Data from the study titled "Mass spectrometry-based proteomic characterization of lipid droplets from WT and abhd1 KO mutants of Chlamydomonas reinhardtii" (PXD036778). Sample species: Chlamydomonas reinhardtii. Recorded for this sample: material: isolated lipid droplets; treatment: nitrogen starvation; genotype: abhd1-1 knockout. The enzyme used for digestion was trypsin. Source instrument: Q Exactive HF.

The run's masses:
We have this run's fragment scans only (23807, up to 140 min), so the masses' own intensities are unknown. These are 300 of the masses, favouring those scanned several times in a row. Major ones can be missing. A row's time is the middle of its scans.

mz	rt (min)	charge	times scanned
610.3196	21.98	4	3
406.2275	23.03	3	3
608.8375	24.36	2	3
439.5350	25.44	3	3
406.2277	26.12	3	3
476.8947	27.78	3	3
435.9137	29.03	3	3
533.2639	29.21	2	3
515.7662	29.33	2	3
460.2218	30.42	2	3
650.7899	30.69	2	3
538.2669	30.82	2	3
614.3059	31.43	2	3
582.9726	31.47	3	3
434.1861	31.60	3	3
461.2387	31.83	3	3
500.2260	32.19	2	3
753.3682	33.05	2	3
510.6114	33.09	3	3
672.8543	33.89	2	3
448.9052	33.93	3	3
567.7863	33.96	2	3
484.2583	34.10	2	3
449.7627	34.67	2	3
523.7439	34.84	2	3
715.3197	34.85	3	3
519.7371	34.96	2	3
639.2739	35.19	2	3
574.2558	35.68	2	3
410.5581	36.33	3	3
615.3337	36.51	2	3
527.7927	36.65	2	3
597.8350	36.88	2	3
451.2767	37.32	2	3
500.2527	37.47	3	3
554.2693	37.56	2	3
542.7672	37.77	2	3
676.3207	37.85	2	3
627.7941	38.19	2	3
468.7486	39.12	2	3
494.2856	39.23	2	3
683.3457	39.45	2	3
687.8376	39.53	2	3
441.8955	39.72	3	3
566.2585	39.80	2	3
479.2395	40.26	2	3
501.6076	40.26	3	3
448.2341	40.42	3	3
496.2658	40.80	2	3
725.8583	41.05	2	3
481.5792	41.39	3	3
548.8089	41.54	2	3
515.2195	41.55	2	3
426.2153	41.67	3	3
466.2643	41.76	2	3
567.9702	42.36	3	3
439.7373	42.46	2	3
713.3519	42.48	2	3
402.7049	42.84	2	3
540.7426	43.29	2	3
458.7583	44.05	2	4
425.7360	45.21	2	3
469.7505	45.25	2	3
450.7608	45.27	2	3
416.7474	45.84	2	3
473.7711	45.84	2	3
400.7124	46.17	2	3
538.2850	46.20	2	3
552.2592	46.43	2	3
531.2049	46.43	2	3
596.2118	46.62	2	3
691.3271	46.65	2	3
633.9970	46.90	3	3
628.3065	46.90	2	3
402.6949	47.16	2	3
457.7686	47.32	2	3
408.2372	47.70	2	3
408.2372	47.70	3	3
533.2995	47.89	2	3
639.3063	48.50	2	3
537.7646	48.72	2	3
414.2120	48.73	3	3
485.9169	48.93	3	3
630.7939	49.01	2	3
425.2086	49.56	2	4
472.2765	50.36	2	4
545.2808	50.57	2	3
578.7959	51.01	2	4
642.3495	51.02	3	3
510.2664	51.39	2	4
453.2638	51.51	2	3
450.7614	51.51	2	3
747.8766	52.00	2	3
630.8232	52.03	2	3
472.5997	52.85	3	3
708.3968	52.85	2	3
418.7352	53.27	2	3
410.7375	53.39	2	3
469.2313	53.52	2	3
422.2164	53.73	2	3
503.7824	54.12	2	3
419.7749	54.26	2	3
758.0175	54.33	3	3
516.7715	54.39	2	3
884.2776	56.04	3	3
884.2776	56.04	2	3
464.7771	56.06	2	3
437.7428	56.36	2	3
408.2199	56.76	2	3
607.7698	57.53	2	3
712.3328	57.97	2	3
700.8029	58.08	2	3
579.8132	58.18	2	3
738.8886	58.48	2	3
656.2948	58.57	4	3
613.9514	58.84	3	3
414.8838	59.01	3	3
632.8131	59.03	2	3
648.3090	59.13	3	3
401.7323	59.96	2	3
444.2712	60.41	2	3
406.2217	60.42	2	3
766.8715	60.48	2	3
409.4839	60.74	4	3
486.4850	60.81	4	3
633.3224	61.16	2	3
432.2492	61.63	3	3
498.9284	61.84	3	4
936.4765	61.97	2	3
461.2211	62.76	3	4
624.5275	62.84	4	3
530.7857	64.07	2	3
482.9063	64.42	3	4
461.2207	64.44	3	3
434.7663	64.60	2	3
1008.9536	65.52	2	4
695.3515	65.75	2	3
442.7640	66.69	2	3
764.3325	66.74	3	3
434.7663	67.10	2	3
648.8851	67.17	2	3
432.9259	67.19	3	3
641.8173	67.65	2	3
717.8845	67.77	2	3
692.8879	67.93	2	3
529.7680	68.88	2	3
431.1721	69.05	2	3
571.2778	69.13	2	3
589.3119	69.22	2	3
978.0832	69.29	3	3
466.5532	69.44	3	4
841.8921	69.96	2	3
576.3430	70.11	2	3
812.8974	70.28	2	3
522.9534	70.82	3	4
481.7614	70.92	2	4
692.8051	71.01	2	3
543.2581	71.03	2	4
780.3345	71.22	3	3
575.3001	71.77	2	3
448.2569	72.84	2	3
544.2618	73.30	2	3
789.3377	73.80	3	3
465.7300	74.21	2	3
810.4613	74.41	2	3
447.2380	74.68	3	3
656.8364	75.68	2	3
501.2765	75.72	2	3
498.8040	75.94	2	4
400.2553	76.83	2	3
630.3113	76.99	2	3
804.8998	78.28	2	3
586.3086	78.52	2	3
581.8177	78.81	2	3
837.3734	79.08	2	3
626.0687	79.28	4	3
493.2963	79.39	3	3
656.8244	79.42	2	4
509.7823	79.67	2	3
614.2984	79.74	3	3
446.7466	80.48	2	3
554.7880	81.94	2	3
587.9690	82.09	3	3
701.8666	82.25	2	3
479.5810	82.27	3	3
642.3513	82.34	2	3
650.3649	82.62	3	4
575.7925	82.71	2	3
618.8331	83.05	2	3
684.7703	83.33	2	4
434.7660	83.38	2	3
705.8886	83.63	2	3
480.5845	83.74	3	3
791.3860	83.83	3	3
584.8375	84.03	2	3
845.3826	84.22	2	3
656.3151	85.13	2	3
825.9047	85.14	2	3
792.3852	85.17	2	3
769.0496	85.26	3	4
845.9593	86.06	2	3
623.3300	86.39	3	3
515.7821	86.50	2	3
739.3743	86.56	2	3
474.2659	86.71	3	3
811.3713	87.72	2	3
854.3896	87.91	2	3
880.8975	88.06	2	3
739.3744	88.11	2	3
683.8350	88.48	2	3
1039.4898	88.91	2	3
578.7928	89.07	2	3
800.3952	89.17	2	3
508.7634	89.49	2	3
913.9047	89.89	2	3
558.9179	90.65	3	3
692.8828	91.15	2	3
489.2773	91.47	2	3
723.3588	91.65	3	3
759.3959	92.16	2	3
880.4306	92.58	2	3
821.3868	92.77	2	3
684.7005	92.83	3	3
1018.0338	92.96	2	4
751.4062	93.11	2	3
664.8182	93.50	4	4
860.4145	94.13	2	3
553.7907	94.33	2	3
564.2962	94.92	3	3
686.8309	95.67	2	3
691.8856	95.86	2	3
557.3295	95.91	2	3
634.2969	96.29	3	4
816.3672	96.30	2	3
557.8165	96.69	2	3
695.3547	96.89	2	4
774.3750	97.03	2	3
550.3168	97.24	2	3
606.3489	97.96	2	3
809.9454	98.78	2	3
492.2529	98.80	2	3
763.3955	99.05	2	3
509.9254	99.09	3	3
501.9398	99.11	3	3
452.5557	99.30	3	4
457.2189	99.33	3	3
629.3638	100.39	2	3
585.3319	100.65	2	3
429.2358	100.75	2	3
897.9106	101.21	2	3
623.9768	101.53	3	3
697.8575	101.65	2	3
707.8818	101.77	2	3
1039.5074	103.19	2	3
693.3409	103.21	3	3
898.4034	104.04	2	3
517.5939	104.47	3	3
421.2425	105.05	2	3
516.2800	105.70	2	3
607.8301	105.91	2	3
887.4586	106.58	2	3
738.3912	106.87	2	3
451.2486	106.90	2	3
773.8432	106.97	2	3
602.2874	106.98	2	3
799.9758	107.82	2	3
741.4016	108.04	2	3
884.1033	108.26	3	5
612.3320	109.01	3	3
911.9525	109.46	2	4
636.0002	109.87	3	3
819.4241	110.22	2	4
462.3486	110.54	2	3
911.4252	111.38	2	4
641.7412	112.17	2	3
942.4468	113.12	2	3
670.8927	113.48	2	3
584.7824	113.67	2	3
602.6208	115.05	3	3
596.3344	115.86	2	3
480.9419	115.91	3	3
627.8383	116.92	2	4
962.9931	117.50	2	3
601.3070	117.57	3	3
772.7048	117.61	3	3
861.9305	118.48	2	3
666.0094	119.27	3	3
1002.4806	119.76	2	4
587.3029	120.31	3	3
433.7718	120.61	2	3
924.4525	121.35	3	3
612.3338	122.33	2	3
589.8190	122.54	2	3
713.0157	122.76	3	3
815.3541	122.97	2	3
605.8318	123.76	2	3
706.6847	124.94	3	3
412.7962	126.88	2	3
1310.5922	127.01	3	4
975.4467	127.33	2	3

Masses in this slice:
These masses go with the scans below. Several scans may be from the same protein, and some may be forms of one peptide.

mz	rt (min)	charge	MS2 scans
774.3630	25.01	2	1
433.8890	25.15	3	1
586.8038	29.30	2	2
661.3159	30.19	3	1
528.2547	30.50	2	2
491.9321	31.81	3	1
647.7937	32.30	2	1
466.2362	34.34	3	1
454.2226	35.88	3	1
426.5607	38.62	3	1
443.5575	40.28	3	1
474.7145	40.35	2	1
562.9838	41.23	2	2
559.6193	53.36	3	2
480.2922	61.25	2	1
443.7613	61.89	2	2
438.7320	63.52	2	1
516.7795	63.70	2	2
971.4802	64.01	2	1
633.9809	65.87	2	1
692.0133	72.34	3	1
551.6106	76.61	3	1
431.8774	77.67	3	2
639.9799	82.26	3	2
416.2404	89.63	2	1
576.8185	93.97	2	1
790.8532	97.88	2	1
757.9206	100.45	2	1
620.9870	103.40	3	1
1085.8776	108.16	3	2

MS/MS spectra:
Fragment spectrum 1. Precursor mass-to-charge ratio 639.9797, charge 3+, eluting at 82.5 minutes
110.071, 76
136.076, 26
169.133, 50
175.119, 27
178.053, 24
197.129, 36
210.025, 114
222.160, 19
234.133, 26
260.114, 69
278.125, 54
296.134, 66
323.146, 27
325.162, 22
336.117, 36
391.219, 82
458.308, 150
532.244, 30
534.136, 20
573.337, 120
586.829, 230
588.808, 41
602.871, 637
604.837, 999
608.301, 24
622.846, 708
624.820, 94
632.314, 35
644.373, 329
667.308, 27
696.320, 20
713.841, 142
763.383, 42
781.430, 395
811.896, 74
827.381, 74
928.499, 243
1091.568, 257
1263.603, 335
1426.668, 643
Candidates:
1. ASHPVYGDYFHADLVAR | near certain, 99%
From: DUF1365-domain-containing protein (CHLRE_06g269300v5, A0A2K3DN87)
Labelled peaks: {"imm(H)": 110.071, "imm(Y)": 136.076, "int PV-CO": 169.133, "y(1)": 175.119, "int PV": 197.129, "b(3)-H2O": 278.125, "b(3)": 296.134, "int YGD": 336.117, "y(7) 2+": 391.219, "y(4)": 458.308, "int PVYGD": 532.244, "y(5)": 573.337, "y(11) 2+": 632.314, "y(6)": 644.373, "y(12) 2+": 713.841, "y(13) 2+": 763.383, "y(7)": 781.430, "y(14) 2+": 811.896, "b(8)": 827.381, "y(8)": 928.499, "y(9)": 1091.568, "y(11)": 1263.603, "y(12)": 1426.668}

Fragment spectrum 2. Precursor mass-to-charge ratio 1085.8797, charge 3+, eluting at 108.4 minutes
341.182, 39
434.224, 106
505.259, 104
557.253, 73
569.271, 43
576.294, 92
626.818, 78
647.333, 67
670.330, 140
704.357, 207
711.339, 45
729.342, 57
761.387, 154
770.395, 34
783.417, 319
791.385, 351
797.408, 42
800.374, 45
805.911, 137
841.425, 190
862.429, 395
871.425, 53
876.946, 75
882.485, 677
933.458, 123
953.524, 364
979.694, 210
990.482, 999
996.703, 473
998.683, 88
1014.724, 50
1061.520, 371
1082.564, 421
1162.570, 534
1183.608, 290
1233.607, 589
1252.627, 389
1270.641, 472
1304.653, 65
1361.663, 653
Candidates:
1. HYQQLLVAETSPTAAAAAAGAATAGAASGAAATGEK | near certain, 99%
From: DUF1365-domain-containing protein (CHLRE_06g269300v5, A0A2K3DN87)
Labelled peaks: {"int PTAA": 341.182, "y(4)": 434.224, "y(5)": 505.259, "b(4)": 557.253, "y(6)": 576.294, "b(11)-H2O 2+": 626.818, "y(7)": 647.333, "b(5)": 670.330, "y(8)": 704.357, "b(14)-H2O 2+": 761.387, "b(14) 2+": 770.395, "b(6)": 783.417, "y(9)": 791.385, "b(15)-NH3 2+": 797.408, "b(15) 2+": 805.911, "b(16) 2+": 841.425, "y(10)": 862.429, "b(17) 2+": 876.946, "b(7)": 882.485, "y(11)": 933.458, "b(8)": 953.524, "y(12)": 990.482, "y(13)": 1061.520, "b(9)": 1082.564, "y(14)": 1162.570, "b(10)": 1183.608, "y(15)": 1233.607, "b(11)-H2O": 1252.627, "b(11)": 1270.641, "y(16)": 1304.653, "y(17)": 1361.663}

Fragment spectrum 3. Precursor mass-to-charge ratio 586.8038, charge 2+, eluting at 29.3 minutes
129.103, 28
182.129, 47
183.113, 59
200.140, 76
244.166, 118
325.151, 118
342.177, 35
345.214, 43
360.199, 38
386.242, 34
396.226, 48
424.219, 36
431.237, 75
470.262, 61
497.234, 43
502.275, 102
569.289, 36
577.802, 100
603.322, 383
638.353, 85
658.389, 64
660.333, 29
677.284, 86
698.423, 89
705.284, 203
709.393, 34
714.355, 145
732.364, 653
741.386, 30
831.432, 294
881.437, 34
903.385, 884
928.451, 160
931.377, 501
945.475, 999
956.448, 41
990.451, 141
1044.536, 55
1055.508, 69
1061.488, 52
Candidates:
1. QVNVETAAGAGR | near certain, 99%
From: YdbS-like PH domain-containing protein (CHLRE_01g025350v5, A0A2K3E6F2)
Labelled peaks: {"a(2)": 200.140, "b(3)-NH3": 325.151, "b(3)": 342.177, "y(4)": 360.199, "b(4)-NH3": 424.219, "y(5)": 431.237, "y(6)": 502.275, "p-H2O 2+": 577.802, "y(7)": 603.322, "y(8)-H2O": 714.355, "y(8)": 732.364, "y(9)": 831.432, "y(10)-NH3": 928.451, "y(10)": 945.475, "y(11)": 1044.536}

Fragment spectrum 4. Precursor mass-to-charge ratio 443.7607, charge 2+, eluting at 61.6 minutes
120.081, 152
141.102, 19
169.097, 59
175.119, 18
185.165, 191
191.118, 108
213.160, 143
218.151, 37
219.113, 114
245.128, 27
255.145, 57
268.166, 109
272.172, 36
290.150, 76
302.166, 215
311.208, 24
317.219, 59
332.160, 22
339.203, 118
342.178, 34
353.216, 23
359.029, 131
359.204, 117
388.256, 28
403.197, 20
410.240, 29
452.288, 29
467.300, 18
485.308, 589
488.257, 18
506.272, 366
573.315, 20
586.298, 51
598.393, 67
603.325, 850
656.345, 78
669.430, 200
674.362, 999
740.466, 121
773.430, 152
Candidates:
1. LVAPFSPR | near certain, 99%
From: EF-hand domain-containing protein (CHLRE_15g641250v5, A8JHJ4)
Labelled peaks: {"imm(F)": 120.081, "int AP-CO": 141.102, "int AP": 169.097, "y(1)": 175.119, "a(2)": 185.165, "b(2)": 213.160, "y(4)-NH3 2+": 245.128, "y(2)-NH3": 255.145, "int VAP": 268.166, "y(2)": 272.172, "y(5) 2+": 302.166, "int PFS": 332.160, "y(3)-NH3": 342.178, "y(3)": 359.204, "int APFS": 403.197, "y(4)-H2O": 488.257, "y(4)": 506.272, "y(5)-NH3": 586.298, "y(5)": 603.325, "y(6)-H2O": 656.345, "y(6)": 674.362, "y(7)": 773.430}
Probable co-eluting peptide: FAAIPAVAK/2 at m/z 444.27, with y(2) 218.151, b(2) 219.113, b(3) 290.150, y(3) 317.219, y(4) 388.256, y(5) 485.308, y(6) 598.393, y(7) 669.430, y(8) 740.466

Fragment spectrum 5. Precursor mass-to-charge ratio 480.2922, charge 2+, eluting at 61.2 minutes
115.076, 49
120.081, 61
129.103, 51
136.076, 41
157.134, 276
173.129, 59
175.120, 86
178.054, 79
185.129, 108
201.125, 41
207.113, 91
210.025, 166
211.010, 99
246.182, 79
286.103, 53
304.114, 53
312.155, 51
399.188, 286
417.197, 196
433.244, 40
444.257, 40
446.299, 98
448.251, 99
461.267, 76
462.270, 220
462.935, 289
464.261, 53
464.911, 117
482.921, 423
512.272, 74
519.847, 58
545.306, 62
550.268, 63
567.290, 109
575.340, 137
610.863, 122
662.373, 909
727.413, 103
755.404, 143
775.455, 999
Candidates:
1. AIISESIVK | near certain, 99%
From: Uncharacterized protein (CHLRE_07g338050v5, A8JCE9)
Labelled peaks: {"y(1)-H2O": 129.103, "a(2)": 157.134, "int IS-CO": 173.129, "b(2)": 185.129, "int IS": 201.125, "y(2)": 246.182, "int SES-H2O": 286.103, "int SES": 304.114, "int ISES": 417.197, "y(4)": 446.299, "y(5)": 575.340, "y(6)": 662.373, "y(7)": 775.455}

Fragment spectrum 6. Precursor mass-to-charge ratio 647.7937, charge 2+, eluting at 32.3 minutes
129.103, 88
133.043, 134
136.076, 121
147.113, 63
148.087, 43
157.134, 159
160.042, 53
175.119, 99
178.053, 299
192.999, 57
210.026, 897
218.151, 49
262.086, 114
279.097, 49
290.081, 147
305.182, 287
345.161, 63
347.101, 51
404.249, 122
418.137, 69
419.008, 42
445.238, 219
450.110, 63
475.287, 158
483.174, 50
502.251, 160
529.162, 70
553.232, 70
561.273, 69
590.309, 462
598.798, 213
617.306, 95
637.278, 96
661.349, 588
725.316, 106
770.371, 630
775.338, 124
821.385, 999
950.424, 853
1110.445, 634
Candidates:
1. ALC(+57.02)EC(+57.02)ADAVSAK | near certain, 99%
From: Amino acid transporter transmembrane domain-containing protein (CHLRE_03g168550v5, A8IF06)
Labelled peaks: {"y(1)-H2O": 129.103, "imm(C(cam))": 133.043, "y(1)": 147.113, "a(2)": 157.134, "y(2)": 218.151, "int C(+57.02)E-CO": 262.086, "int C(+57.02)E": 290.081, "y(3)": 305.182, "b(3)": 345.161, "int C(+57.02)AD": 347.101, "y(4)": 404.249, "int C(+57.02)ADA": 418.137, "int C(+57.02)EC(+57.02)": 450.110, "y(5)": 475.287, "y(6)": 590.309, "y(7)": 661.349, "y(8)": 821.385, "y(9)": 950.424, "y(10)": 1110.445}

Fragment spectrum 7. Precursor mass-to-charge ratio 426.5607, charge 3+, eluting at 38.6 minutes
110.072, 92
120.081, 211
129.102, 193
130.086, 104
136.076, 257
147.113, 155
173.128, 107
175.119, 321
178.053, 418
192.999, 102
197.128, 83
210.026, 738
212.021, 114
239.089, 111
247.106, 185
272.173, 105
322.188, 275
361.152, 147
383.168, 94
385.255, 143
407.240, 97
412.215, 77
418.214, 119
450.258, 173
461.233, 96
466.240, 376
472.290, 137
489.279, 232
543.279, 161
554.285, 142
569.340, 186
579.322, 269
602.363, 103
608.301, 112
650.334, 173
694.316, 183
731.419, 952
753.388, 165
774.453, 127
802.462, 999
Candidates:
1. QYSPASMRPIK | very likely, 90%
From: Uncharacterized protein (CHLRE_07g338050v5, A8JCE9)
Labelled peaks: {"y(1)-H2O": 129.102, "y(1)-NH3": 130.086, "imm(Y)": 136.076, "y(1)": 147.113, "b(3)-H2O": 361.152, "y(8) 2+": 450.258, "y(6)": 731.419, "y(7)": 802.462}

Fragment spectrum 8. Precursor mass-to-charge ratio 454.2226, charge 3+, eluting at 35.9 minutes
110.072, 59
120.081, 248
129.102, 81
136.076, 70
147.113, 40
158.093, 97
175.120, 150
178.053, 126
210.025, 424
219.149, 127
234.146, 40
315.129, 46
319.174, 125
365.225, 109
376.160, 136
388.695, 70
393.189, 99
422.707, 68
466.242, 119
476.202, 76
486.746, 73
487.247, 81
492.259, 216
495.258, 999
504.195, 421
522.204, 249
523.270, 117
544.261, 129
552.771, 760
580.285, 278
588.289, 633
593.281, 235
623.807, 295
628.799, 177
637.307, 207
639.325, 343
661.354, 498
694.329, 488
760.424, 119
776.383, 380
Candidates:
1. NAADGRHFVW(+31.99)R | very likely, 90%
From: DUF1365-domain-containing protein (CHLRE_06g269300v5, A0A2K3DN87)
Labelled peaks: {"imm(H)": 110.072, "imm(F)": 120.081, "a(2)": 158.093, "y(1)": 175.120, "int AADG": 315.129, "y(2)-NH3": 376.160, "y(5) 2+": 388.695, "y(2)": 393.189, "y(7)-NH3 2+": 486.746, "y(7)-NH3 2+ isotope": 487.247, "y(3)": 492.259, "y(7) 2+": 495.258, "y(8)-NH3 2+": 544.261, "y(8) 2+": 552.771, "y(9) 2+": 588.289, "y(10) 2+": 623.807, "y(4)": 639.325, "y(5)": 776.383}

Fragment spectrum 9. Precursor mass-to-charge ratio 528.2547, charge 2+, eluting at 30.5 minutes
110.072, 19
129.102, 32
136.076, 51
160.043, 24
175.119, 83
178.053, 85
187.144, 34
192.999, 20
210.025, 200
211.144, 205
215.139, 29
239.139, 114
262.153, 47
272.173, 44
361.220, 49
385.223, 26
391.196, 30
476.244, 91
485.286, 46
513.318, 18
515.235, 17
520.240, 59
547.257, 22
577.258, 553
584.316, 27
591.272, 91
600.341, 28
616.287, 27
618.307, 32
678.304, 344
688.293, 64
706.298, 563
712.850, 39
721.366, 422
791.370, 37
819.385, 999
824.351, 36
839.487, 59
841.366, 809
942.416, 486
Candidates:
1. ITYSDDSVR | near certain, 99%
From: Uncharacterized protein (CHLRE_07g326250v5, A0A2K3DJI9)
Labelled peaks: {"imm(Y)": 136.076, "y(1)": 175.119, "a(2)": 187.144, "b(2)": 215.139, "y(3)": 361.220, "y(4)": 476.244, "y(5)": 591.272, "y(6)": 678.304, "y(7)": 841.366, "y(8)": 942.416}

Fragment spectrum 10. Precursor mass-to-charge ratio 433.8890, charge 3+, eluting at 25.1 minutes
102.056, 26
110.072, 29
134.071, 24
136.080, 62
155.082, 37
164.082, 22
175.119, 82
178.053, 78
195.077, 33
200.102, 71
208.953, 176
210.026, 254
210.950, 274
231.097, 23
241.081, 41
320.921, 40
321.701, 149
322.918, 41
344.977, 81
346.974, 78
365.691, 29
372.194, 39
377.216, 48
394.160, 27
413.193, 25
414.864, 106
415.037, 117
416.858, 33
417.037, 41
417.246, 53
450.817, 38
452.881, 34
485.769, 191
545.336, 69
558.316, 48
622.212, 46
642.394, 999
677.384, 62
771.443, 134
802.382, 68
Candidates:
1. EEAGAAEPKLER | near certain, 99%
From: DUF1365-domain-containing protein (CHLRE_06g269300v5, A0A2K3DN87)
Labelled peaks: {"a(1)": 102.056, "y(1)": 175.119, "int AGA": 200.102, "a(2)": 231.097, "b(2)-H2O": 241.081, "y(5) 2+": 321.701, "y(6)-H2O 2+": 377.216, "y(3)": 417.246, "y(9) 2+": 485.769, "y(4)": 545.336, "y(5)": 642.394, "y(6)": 771.443}

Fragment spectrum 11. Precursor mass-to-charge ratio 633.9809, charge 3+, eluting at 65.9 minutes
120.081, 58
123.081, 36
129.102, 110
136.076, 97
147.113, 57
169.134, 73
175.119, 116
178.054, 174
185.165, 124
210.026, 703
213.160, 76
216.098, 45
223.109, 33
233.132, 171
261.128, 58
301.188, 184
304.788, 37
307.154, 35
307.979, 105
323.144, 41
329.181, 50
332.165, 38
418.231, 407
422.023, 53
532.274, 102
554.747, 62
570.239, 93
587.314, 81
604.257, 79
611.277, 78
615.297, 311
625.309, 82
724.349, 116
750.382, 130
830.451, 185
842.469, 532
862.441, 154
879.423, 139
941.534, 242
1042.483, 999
Candidates:
1. M(+15.99)LAANNKVYEAFNPSSK | near certain, 99%
From: Uncharacterized protein (CHLRE_17g721300v5, A8J6F2)
Labelled peaks: {"imm(F)": 120.081, "y(1)-H2O": 129.102, "imm(Y)": 136.076, "y(1)": 147.113, "a(2)": 233.132, "b(2)": 261.128, "b(3)": 332.165, "y(4)": 418.231, "y(5)": 532.274, "y(7)": 750.382, "y(8)": 879.423, "y(9)": 1042.483}

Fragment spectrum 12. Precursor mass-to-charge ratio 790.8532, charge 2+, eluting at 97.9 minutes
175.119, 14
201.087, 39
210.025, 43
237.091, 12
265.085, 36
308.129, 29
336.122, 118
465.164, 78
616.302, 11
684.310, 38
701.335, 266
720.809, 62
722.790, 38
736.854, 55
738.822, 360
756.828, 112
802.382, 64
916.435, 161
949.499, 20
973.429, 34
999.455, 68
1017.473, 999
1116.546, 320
Candidates:
1. C(+47.98)IAEVTNTPWNER | very likely, 85%
From: DUF1365-domain-containing protein (CHLRE_06g269300v5, A0A2K3DN87)
Labelled peaks: {"y(1)": 175.119, "int AE": 201.087, "a(2)": 237.091, "b(2)": 265.085, "a(3)": 308.129, "b(3)": 336.122, "b(4)": 465.164, "y(5)-NH3": 684.310, "y(5)": 701.335, "y(6)": 802.382, "y(8)-H2O": 999.455, "y(8)": 1017.473, "y(9)": 1116.546}

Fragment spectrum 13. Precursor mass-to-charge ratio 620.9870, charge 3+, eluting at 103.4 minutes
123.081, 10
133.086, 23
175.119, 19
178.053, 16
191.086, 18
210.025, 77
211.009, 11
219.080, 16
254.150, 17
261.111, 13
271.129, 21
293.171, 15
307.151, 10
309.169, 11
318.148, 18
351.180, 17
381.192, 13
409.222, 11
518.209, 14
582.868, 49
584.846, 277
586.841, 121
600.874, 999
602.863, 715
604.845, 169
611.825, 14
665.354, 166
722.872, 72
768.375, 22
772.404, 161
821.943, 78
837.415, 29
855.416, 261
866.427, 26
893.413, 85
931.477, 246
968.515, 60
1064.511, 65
Candidates:
1. M(+15.99)AVVDLERPPAW(+15.99)FAAR | long shot, 35%
From: DUF1365-domain-containing protein (CHLRE_06g269300v5, A0A2K3DN87), if the peptide is right
Labelled peaks: {"y(1)": 175.119, "a(2)": 191.086, "b(2)": 219.080, "b(3)-CH4SO": 254.150, "b(3)": 318.148, "y(11) 2+": 665.354, "y(12) 2+": 722.872, "y(13) 2+": 772.404, "y(14) 2+": 821.943, "y(8)": 931.477}

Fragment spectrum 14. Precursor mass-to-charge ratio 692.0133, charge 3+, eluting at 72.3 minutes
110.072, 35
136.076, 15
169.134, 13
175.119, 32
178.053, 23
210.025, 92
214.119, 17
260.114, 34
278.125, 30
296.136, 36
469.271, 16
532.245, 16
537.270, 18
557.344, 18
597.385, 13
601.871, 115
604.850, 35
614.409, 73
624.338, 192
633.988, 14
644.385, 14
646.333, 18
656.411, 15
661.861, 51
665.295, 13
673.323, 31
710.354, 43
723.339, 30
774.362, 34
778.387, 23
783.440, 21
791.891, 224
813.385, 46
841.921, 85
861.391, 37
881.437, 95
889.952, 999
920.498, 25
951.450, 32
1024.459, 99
Against scan 1, the neutral mass is about 156.10 Da heavier. Shared peaks include that scan's b(3) and y(1). Moved by the same mass, divided by the ion's charge: scan 1's y(4) to 614.409 (y(5) here), y(7) 2+ to 469.271 (y(8) 2+ here), y(11) 2+ to 710.354 (y(12) 2+ here), y(12) 2+ to 791.891 (y(13) 2+ here), y(14) 2+ to 889.952 (y(15) 2+ here).
Candidates:
1. ASHPVYGDYFHADLVARR | very likely, 90%
From: DUF1365-domain-containing protein (CHLRE_06g269300v5, A0A2K3DN87)
Labelled peaks: {"imm(H)": 110.072, "imm(Y)": 136.076, "y(1)": 175.119, "b(3)-H2O": 278.125, "b(3)": 296.136, "y(8) 2+": 469.271, "y(5)-NH3": 597.385, "y(5)": 614.409, "y(10) 2+": 624.338, "y(12) 2+": 710.354, "y(7)-NH3": 783.440, "y(13) 2+": 791.891, "y(15)-NH3 2+": 881.437, "y(15) 2+": 889.952, "y(8)-NH3": 920.498}

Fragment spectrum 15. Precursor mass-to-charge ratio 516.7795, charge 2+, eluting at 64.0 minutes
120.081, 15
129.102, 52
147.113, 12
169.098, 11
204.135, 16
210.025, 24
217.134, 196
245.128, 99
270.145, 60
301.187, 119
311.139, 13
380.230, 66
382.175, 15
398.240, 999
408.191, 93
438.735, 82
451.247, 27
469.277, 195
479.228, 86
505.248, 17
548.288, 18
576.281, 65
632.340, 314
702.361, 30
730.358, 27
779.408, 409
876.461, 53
Candidates:
1. GVPFYAPPGK | near certain, 99%
From: DUF1365-domain-containing protein (CHLRE_06g269300v5, A0A2K3DN87)
Labelled peaks: {"imm(F)": 120.081, "a(2)": 129.102, "y(1)": 147.113, "int AP": 169.098, "y(2)": 204.135, "int PF-CO": 217.134, "int PF": 245.128, "y(3)": 301.187, "int FY": 311.139, "y(4)-H2O": 380.230, "int FYA": 382.175, "y(4)": 398.240, "int PFY": 408.191, "y(8) 2+": 438.735, "y(5)": 469.277, "int PFYA": 479.228, "int PFYAP": 576.281, "y(6)": 632.340, "y(7)": 779.408, "y(8)": 876.461}

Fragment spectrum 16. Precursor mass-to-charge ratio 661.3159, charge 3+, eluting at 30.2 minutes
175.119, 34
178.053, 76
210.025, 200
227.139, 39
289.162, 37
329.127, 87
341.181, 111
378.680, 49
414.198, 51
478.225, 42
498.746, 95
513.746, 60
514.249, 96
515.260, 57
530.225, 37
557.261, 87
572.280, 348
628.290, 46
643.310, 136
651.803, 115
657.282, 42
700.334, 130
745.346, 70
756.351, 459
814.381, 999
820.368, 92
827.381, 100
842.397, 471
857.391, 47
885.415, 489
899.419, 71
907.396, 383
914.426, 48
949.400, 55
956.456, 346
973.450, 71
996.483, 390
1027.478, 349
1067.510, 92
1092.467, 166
Candidates:
1. VAEEQAQAQAAAGGGAGPEGGR | near certain, 99%
From: Putative sphingomylinase (SM, Q0ZAI8)
Labelled peaks: {"y(1)": 175.119, "y(3)": 289.162, "y(13) 2+": 514.249, "y(5)": 515.260, "b(5)": 557.261, "y(6)": 572.280, "b(6)": 628.290, "y(7)": 643.310, "y(8)": 700.334, "b(7)": 756.351, "y(10)": 814.381, "b(8)": 827.381, "y(11)": 885.415, "y(12)": 956.456, "y(13)": 1027.478}

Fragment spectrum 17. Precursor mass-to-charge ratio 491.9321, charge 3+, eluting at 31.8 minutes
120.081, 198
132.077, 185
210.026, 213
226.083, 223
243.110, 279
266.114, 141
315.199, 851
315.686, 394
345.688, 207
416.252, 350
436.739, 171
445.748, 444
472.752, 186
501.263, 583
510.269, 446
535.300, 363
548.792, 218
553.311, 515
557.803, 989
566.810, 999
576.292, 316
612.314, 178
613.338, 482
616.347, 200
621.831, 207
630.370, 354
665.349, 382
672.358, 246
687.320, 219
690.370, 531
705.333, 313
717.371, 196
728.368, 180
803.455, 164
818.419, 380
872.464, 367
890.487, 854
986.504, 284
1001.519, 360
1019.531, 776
Candidates:
1. NQVLESLHHTPAK | near certain, 99%
From: Uncharacterized protein (CHLRE_17g721300v5, A8J6F2)
Labelled peaks: {"b(2)-NH3": 226.083, "b(2)": 243.110, "y(6) 2+": 345.688, "y(4)": 416.252, "y(8)-H2O 2+": 436.739, "y(8) 2+": 445.748, "y(9)-H2O 2+": 501.263, "y(9) 2+": 510.269, "y(5)-H2O": 535.300, "y(5)": 553.311, "y(10)-H2O 2+": 557.803, "y(10) 2+": 566.810, "y(11) 2+": 616.347, "y(6)-H2O": 672.358, "y(6)": 690.370, "y(7)": 803.455, "y(8)": 890.487, "y(9)-H2O": 1001.519, "y(9)": 1019.531}

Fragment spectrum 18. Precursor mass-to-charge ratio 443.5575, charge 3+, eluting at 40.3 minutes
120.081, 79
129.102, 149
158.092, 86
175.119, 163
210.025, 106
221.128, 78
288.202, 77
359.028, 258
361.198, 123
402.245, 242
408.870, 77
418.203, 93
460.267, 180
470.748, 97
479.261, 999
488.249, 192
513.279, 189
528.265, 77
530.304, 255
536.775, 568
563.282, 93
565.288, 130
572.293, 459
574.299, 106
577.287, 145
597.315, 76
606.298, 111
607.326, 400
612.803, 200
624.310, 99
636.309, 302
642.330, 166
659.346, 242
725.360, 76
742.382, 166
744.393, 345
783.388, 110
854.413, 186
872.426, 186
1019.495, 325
Compared with scan 8, this peptide measures about 32.00 Da lighter. The peaks in common include that scan's y(1). Moved by the same mass, divided by the ion's charge: that scan's y(2) to 361.198, y(3) to 460.267, y(5) to 744.393, y(7) 2+ to 479.261, y(8) 2+ to 536.775.
Candidates:
1. NAADGRHFVWR | near certain, 99%
From: DUF1365-domain-containing protein (CHLRE_06g269300v5, A0A2K3DN87)
Labelled peaks: {"imm(F)": 120.081, "a(2)": 158.092, "y(1)": 175.119, "y(2)": 361.198, "y(3)": 460.267, "y(7)-NH3 2+": 470.748, "y(7) 2+": 479.261, "y(8)-NH3 2+": 528.265, "y(8) 2+": 536.775, "y(9) 2+": 572.293, "y(5)": 744.393}

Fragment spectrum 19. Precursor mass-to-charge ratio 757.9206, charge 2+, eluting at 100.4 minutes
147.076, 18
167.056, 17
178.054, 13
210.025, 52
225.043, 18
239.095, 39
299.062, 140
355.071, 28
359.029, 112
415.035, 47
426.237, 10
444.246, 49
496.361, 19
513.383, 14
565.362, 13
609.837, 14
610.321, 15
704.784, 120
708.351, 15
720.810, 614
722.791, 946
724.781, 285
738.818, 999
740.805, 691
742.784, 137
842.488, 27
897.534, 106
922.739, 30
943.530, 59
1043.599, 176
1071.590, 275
Candidates:
1. RLLIW(+31.99)QTQPSLQ | toss-up, 40%
From: Uncharacterized protein (CHLRE_17g721300v5, A8J6F2), if the peptide is right
Labelled peaks: {"y(1)": 147.076, "y(4)-H2O": 426.237, "y(4)": 444.246, "b(4)": 496.361, "b(6)": 842.488, "b(7)": 943.530, "a(8)": 1043.599, "b(8)": 1071.590}

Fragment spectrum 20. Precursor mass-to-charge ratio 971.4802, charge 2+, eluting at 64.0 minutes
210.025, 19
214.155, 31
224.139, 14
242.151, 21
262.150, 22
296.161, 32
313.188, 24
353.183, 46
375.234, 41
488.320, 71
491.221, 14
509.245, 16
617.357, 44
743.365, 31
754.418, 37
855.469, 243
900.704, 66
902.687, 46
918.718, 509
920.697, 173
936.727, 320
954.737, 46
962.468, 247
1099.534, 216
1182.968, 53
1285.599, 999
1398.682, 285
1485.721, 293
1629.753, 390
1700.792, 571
Candidates:
1. QLAGSSLGEEDTHEIISR | near certain, 99%
From: EF-hand domain-containing protein (CHLRE_15g641250v5, A8JHJ4)
Labelled peaks: {"a(2)": 214.155, "b(2)-H2O": 224.139, "b(2)": 242.151, "y(2)": 262.150, "b(3)-NH3": 296.161, "b(3)": 313.188, "b(4)-NH3": 353.183, "y(3)": 375.234, "y(4)": 488.320, "y(5)": 617.357, "y(13) 2+": 743.365, "y(6)": 754.418, "y(7)": 855.469, "p-H2O 2+": 962.468, "y(9)": 1099.534, "y(11)": 1285.599, "y(12)": 1398.682, "y(13)": 1485.721, "y(15)": 1629.753, "y(16)": 1700.792}

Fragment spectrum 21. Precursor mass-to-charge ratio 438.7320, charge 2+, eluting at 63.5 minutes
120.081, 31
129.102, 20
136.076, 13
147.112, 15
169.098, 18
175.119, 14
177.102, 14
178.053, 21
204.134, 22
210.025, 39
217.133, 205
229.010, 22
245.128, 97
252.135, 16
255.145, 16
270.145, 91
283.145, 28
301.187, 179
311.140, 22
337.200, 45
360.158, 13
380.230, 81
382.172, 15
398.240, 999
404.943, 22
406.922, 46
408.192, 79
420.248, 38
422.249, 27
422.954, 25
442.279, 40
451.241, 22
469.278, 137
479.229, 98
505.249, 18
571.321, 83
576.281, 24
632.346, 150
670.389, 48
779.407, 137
Against scan 15, this peptide measures about 156.09 Da lighter. Shared peaks include that scan's y(1), y(2), y(3), y(4), y(5), y(6) and y(7).
Candidates:
1. PFYAPPGK | very likely, 90%
From: DUF1365-domain-containing protein (CHLRE_06g269300v5, A0A2K3DN87)
Labelled peaks: {"imm(F)": 120.081, "y(1)-H2O": 129.102, "imm(Y)": 136.076, "y(1)": 147.112, "int AP": 169.098, "y(2)": 204.134, "a(2)": 217.133, "b(2)": 245.128, "int PPG": 252.135, "int FY-CO": 283.145, "y(3)": 301.187, "int FY": 311.140, "y(4)-H2O": 380.230, "y(4)": 398.240, "b(3)": 408.192, "y(5)": 469.278, "b(4)": 479.229, "b(5)": 576.281, "y(6)": 632.346, "y(7)": 779.407}

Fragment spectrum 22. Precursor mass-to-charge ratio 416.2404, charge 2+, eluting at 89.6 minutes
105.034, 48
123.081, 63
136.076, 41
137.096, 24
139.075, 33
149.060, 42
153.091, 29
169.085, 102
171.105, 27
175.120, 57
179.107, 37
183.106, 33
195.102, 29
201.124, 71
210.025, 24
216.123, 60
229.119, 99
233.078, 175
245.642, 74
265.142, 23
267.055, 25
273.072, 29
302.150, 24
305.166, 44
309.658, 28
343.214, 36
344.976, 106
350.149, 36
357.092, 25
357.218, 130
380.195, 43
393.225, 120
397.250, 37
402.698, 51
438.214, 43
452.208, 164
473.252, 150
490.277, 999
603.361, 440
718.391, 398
Candidates:
1. LDLPAFR | near certain, 99%
From: EF-hand domain-containing protein (CHLRE_15g641250v5, A8JHJ4)
Labelled peaks: {"y(1)": 175.120, "a(2)": 201.124, "b(2)": 229.119, "y(4) 2+": 245.642, "y(3)": 393.225, "y(4)-NH3": 473.252, "y(4)": 490.277, "y(5)": 603.361, "y(6)": 718.391}

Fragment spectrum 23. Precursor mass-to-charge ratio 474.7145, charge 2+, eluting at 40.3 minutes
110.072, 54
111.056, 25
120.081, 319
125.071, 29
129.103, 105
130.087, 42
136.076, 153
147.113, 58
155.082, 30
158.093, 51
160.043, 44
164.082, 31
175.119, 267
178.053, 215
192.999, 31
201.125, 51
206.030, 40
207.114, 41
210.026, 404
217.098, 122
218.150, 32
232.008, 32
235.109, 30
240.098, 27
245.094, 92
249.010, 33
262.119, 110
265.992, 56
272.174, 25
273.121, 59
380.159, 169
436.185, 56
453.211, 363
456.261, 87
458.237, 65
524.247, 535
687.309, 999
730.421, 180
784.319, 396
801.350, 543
Candidates:
1. FNYAYDR | near certain, 99%
From: Uncharacterized protein (CHLRE_17g721300v5, A8J6F2)
Labelled peaks: {"imm(F)": 120.081, "imm(Y)": 136.076, "y(1)-NH3": 158.093, "y(1)": 175.119, "int YA-CO": 207.114, "int YA": 235.109, "b(2)-NH3": 245.094, "b(2)": 262.119, "y(2)-NH3": 273.121, "y(3)-NH3": 436.185, "y(3)": 453.211, "y(4)": 524.247, "y(5)": 687.309, "y(6)-NH3": 784.319, "y(6)": 801.350}

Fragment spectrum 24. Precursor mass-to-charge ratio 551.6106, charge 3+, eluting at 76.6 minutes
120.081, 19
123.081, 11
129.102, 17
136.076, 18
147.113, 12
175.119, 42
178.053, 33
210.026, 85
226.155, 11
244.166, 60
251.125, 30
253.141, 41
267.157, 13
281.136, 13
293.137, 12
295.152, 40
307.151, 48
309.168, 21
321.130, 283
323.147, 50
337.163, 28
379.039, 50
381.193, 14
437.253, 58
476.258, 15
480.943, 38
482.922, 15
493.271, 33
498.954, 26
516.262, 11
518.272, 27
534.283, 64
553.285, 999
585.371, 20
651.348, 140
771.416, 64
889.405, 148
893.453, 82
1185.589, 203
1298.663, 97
Candidates: not identified

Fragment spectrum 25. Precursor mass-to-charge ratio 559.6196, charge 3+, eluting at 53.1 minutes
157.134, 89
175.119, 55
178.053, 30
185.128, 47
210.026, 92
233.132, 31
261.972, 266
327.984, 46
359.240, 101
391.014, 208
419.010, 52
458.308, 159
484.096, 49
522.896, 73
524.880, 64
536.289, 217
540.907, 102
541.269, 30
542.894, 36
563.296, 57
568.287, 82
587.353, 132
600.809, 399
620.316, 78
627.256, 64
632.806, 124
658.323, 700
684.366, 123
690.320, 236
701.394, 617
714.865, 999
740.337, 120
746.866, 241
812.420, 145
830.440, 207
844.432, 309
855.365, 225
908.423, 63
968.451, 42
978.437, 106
Candidates:
1. ALLDEARPTM(+15.99)PYQR | very likely, 90%
From: Uncharacterized protein (CHLRE_12g509750v5, A8IKI9)
Labelled peaks: {"a(2)": 157.134, "y(1)": 175.119, "b(2)": 185.128, "y(9)-CH4SO 2+": 536.289, "y(4)": 563.296, "y(9) 2+": 568.287, "y(10)-CH4SO 2+": 600.809, "y(10) 2+": 632.806, "y(11)-CH4SO 2+": 658.323, "y(11) 2+": 690.320, "y(12)-CH4SO 2+": 714.865, "y(12) 2+": 746.866, "y(7)-CH4SO": 844.432, "y(7)": 908.423}

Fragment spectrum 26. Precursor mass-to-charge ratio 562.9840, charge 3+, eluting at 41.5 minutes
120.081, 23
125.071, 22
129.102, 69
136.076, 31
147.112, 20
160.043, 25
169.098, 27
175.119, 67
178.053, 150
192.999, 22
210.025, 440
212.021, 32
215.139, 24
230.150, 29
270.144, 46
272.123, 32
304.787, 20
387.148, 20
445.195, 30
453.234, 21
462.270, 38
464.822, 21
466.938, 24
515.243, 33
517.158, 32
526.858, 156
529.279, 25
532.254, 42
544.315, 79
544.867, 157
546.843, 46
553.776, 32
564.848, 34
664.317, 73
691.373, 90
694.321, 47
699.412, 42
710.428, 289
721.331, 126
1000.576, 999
Candidates:
1. TSTPATKPIVQTSSLR | very likely, 90%
From: Uncharacterized protein (CHLRE_12g509750v5, A8IKI9)
Labelled peaks: {"y(1)": 175.119, "int TPA": 270.144, "b(3)-H2O": 272.123, "y(4)": 462.270, "y(10) 2+": 564.848, "y(6)": 691.373, "y(13) 2+": 699.412, "y(9)": 1000.576}

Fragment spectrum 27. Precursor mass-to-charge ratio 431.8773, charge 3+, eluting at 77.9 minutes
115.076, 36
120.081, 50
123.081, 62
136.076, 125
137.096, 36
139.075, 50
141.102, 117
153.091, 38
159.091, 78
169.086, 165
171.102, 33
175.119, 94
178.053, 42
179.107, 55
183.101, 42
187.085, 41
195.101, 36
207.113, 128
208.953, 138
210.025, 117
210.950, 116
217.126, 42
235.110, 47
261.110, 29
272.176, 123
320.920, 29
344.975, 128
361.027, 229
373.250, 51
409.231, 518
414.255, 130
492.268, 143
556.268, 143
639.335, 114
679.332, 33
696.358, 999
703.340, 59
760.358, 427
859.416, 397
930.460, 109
Candidates:
1. LWAYGFM(+15.99)PHR | near certain, 99%
From: DUF1365-domain-containing protein (CHLRE_06g269300v5, A0A2K3DN87)
Labelled peaks: {"imm(F)": 120.081, "imm(Y)": 136.076, "imm(W)": 159.091, "y(1)": 175.119, "a(2)": 272.176, "y(3)": 409.231, "y(4)-CH4SO": 492.268, "y(4)": 556.268, "y(5)-CH4SO": 639.335, "y(6)-CH4SO": 696.358, "y(5)": 703.340, "y(6)": 760.358, "y(8)-CH4SO": 930.460}

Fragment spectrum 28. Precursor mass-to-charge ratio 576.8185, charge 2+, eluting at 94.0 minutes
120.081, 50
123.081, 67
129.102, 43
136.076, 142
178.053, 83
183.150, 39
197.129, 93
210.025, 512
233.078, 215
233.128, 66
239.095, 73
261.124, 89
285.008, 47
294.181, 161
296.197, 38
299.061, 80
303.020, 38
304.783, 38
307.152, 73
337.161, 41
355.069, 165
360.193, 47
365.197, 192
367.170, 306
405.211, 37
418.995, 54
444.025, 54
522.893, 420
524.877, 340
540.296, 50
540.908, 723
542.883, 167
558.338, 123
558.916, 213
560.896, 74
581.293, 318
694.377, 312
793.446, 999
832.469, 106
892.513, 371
Candidates:
1. YPVVLSAEFK | near certain, 99%
From: MaoC-like domain-containing protein (CHLRE_06g278196v5, A0A2K3DP55)
Labelled peaks: {"imm(F)": 120.081, "y(1)-H2O": 129.102, "imm(Y)": 136.076, "a(2)": 233.128, "b(2)": 261.124, "y(2)": 294.181, "int PVV": 296.197, "b(3)": 360.193, "y(3)-H2O": 405.211, "y(5)": 581.293, "y(6)": 694.377, "y(7)": 793.446, "y(8)": 892.513}

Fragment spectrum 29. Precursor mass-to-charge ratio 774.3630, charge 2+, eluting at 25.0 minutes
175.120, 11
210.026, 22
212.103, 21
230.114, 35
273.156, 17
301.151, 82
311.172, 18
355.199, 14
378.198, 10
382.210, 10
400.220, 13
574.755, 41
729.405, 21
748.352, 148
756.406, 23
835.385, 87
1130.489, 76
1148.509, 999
Candidates:
1. ASAAVPSESPSADSSGK | very likely, 90%
From: Putative sphingomylinase (SM, Q0ZAI8)
Labelled peaks: {"b(3)-H2O": 212.103, "b(3)": 230.114, "y(3)-H2O": 273.156, "b(4)": 301.151, "int AVPS": 355.199, "y(4)": 378.198, "b(5)-H2O": 382.210, "b(5)": 400.220, "y(12) 2+": 574.755, "y(8)": 748.352, "y(9)": 835.385, "y(12)-H2O": 1130.489, "y(12)": 1148.509}

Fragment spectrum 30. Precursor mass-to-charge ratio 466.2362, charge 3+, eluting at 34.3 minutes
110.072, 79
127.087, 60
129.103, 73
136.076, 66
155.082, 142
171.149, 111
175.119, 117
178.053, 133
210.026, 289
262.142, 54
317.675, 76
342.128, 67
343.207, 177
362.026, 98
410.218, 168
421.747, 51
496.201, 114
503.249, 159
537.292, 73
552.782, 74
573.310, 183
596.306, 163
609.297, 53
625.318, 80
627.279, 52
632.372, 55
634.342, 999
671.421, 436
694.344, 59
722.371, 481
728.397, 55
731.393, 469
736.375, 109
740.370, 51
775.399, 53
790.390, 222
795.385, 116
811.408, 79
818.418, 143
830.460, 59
Candidates:
1. GPLPGPEDPGHPAR | very likely, 90%
From: Putative sphingomylinase (SM, Q0ZAI8)
Labelled peaks: {"imm(H)": 110.072, "a(2)": 127.087, "b(2)": 155.082, "y(1)": 175.119, "y(6) 2+": 317.675, "int PED": 342.128, "y(3)": 343.207, "int PGPED": 496.201, "y(5)": 537.292, "y(6)": 634.342}

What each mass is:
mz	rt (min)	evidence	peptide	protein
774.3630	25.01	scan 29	ASAAVPSESPSADSSGK	Putative sphingomylinase (Q0ZAI8)
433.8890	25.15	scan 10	EEAGAAEPKLER	DUF1365-domain-containing protein (A0A2K3DN87)
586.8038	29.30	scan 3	QVNVETAAGAGR	YdbS-like PH domain-containing protein (A0A2K3E6F2)
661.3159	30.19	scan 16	VAEEQAQAQAAAGGGAGPEGGR	Putative sphingomylinase (Q0ZAI8)
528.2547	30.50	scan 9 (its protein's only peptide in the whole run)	ITYSDDSVR	Uncharacterized protein (A0A2K3DJI9) (rests on one peptide)
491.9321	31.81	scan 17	NQVLESLHHTPAK	Uncharacterized protein (A8J6F2)
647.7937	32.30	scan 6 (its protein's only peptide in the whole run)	ALC(+57.02)EC(+57.02)ADAVSAK	Amino acid transporter transmembrane domain-containing protein (A8IF06) (rests on one peptide)
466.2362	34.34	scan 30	GPLPGPEDPGHPAR	Putative sphingomylinase (Q0ZAI8)
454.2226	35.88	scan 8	NAADGRHFVW(+31.99)R	DUF1365-domain-containing protein (A0A2K3DN87)
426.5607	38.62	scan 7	QYSPASMRPIK	Uncharacterized protein (A8JCE9)
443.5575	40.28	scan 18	NAADGRHFVWR	DUF1365-domain-containing protein (A0A2K3DN87)
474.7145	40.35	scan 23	FNYAYDR	Uncharacterized protein (A8J6F2)
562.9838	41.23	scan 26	TSTPATKPIVQTSSLR	Uncharacterized protein (A8IKI9)
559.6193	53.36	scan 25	ALLDEARPTM(+15.99)PYQR	Uncharacterized protein (A8IKI9)
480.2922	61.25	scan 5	AIISESIVK	Uncharacterized protein (A8JCE9)
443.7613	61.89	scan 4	LVAPFSPR	EF-hand domain-containing protein (A8JHJ4)
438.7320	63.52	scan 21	PFYAPPGK	DUF1365-domain-containing protein (A0A2K3DN87)
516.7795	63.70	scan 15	GVPFYAPPGK	DUF1365-domain-containing protein (A0A2K3DN87)
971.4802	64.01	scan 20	QLAGSSLGEEDTHEIISR	EF-hand domain-containing protein (A8JHJ4)
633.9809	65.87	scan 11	M(+15.99)LAANNKVYEAFNPSSK	Uncharacterized protein (A8J6F2)
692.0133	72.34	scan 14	ASHPVYGDYFHADLVARR	DUF1365-domain-containing protein (A0A2K3DN87)
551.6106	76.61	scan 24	unlabelled	-
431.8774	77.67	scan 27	LWAYGFM(+15.99)PHR	DUF1365-domain-containing protein (A0A2K3DN87)
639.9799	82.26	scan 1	ASHPVYGDYFHADLVAR	DUF1365-domain-containing protein (A0A2K3DN87)
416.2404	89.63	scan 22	LDLPAFR	EF-hand domain-containing protein (A8JHJ4)
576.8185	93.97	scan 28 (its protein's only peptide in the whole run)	YPVVLSAEFK	MaoC-like domain-containing protein (A0A2K3DP55) (rests on one peptide)
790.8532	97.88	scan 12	C(+47.98)IAEVTNTPWNER	DUF1365-domain-containing protein (A0A2K3DN87)
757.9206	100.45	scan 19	RLLIW(+31.99)QTQPSLQ (only a guess)	Uncharacterized protein (A8J6F2), if the peptide is right
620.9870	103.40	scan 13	M(+15.99)AVVDLERPPAW(+15.99)FAAR (only a guess)	DUF1365-domain-containing protein (A0A2K3DN87), if the peptide is right
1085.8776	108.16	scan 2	HYQQLLVAETSPTAAAAAAGAATAGAASGAAATGEK	DUF1365-domain-containing protein (A0A2K3DN87)

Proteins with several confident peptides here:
- Scans 1, 2, 8, 10, 12, 14, 15, 18, 21 and 27: 9 peptides of DUF1365-domain-containing protein (CHLRE_06g269300v5, A0A2K3DN87). These scans cover residues 78-102, 147-164, 205-214, 230-275 and 338-348 of its 359 residues. Scan 13 may belong here too.
- Scans 4, 20 and 22: 3 peptides of EF-hand domain-containing protein (CHLRE_15g641250v5, A8JHJ4). These scans cover residues 83-90, 123-140 and 156-162 of its 181 residues.
- Scans 5 and 7: 2 peptides of Uncharacterized protein (CHLRE_07g338050v5, A8JCE9). These scans cover residues 92-100 and 356-366 of its 366 residues.
- Scans 11, 17 and 23: 3 peptides of Uncharacterized protein (CHLRE_17g721300v5, A8J6F2). These scans cover residues 58-64, 74-86 and 95-111 of its 123 residues. Scan 19 may belong here too.
- Scans 16, 29 and 30: 3 peptides of Putative sphingomylinase (SM, Q0ZAI8). These scans cover residues 313-329, 384-397 and 502-523 of its 530 residues.
- Scans 25 and 26: 2 peptides of Uncharacterized protein (CHLRE_12g509750v5, A8IKI9). These scans cover residues 66-81 and 330-343 of its 485 residues.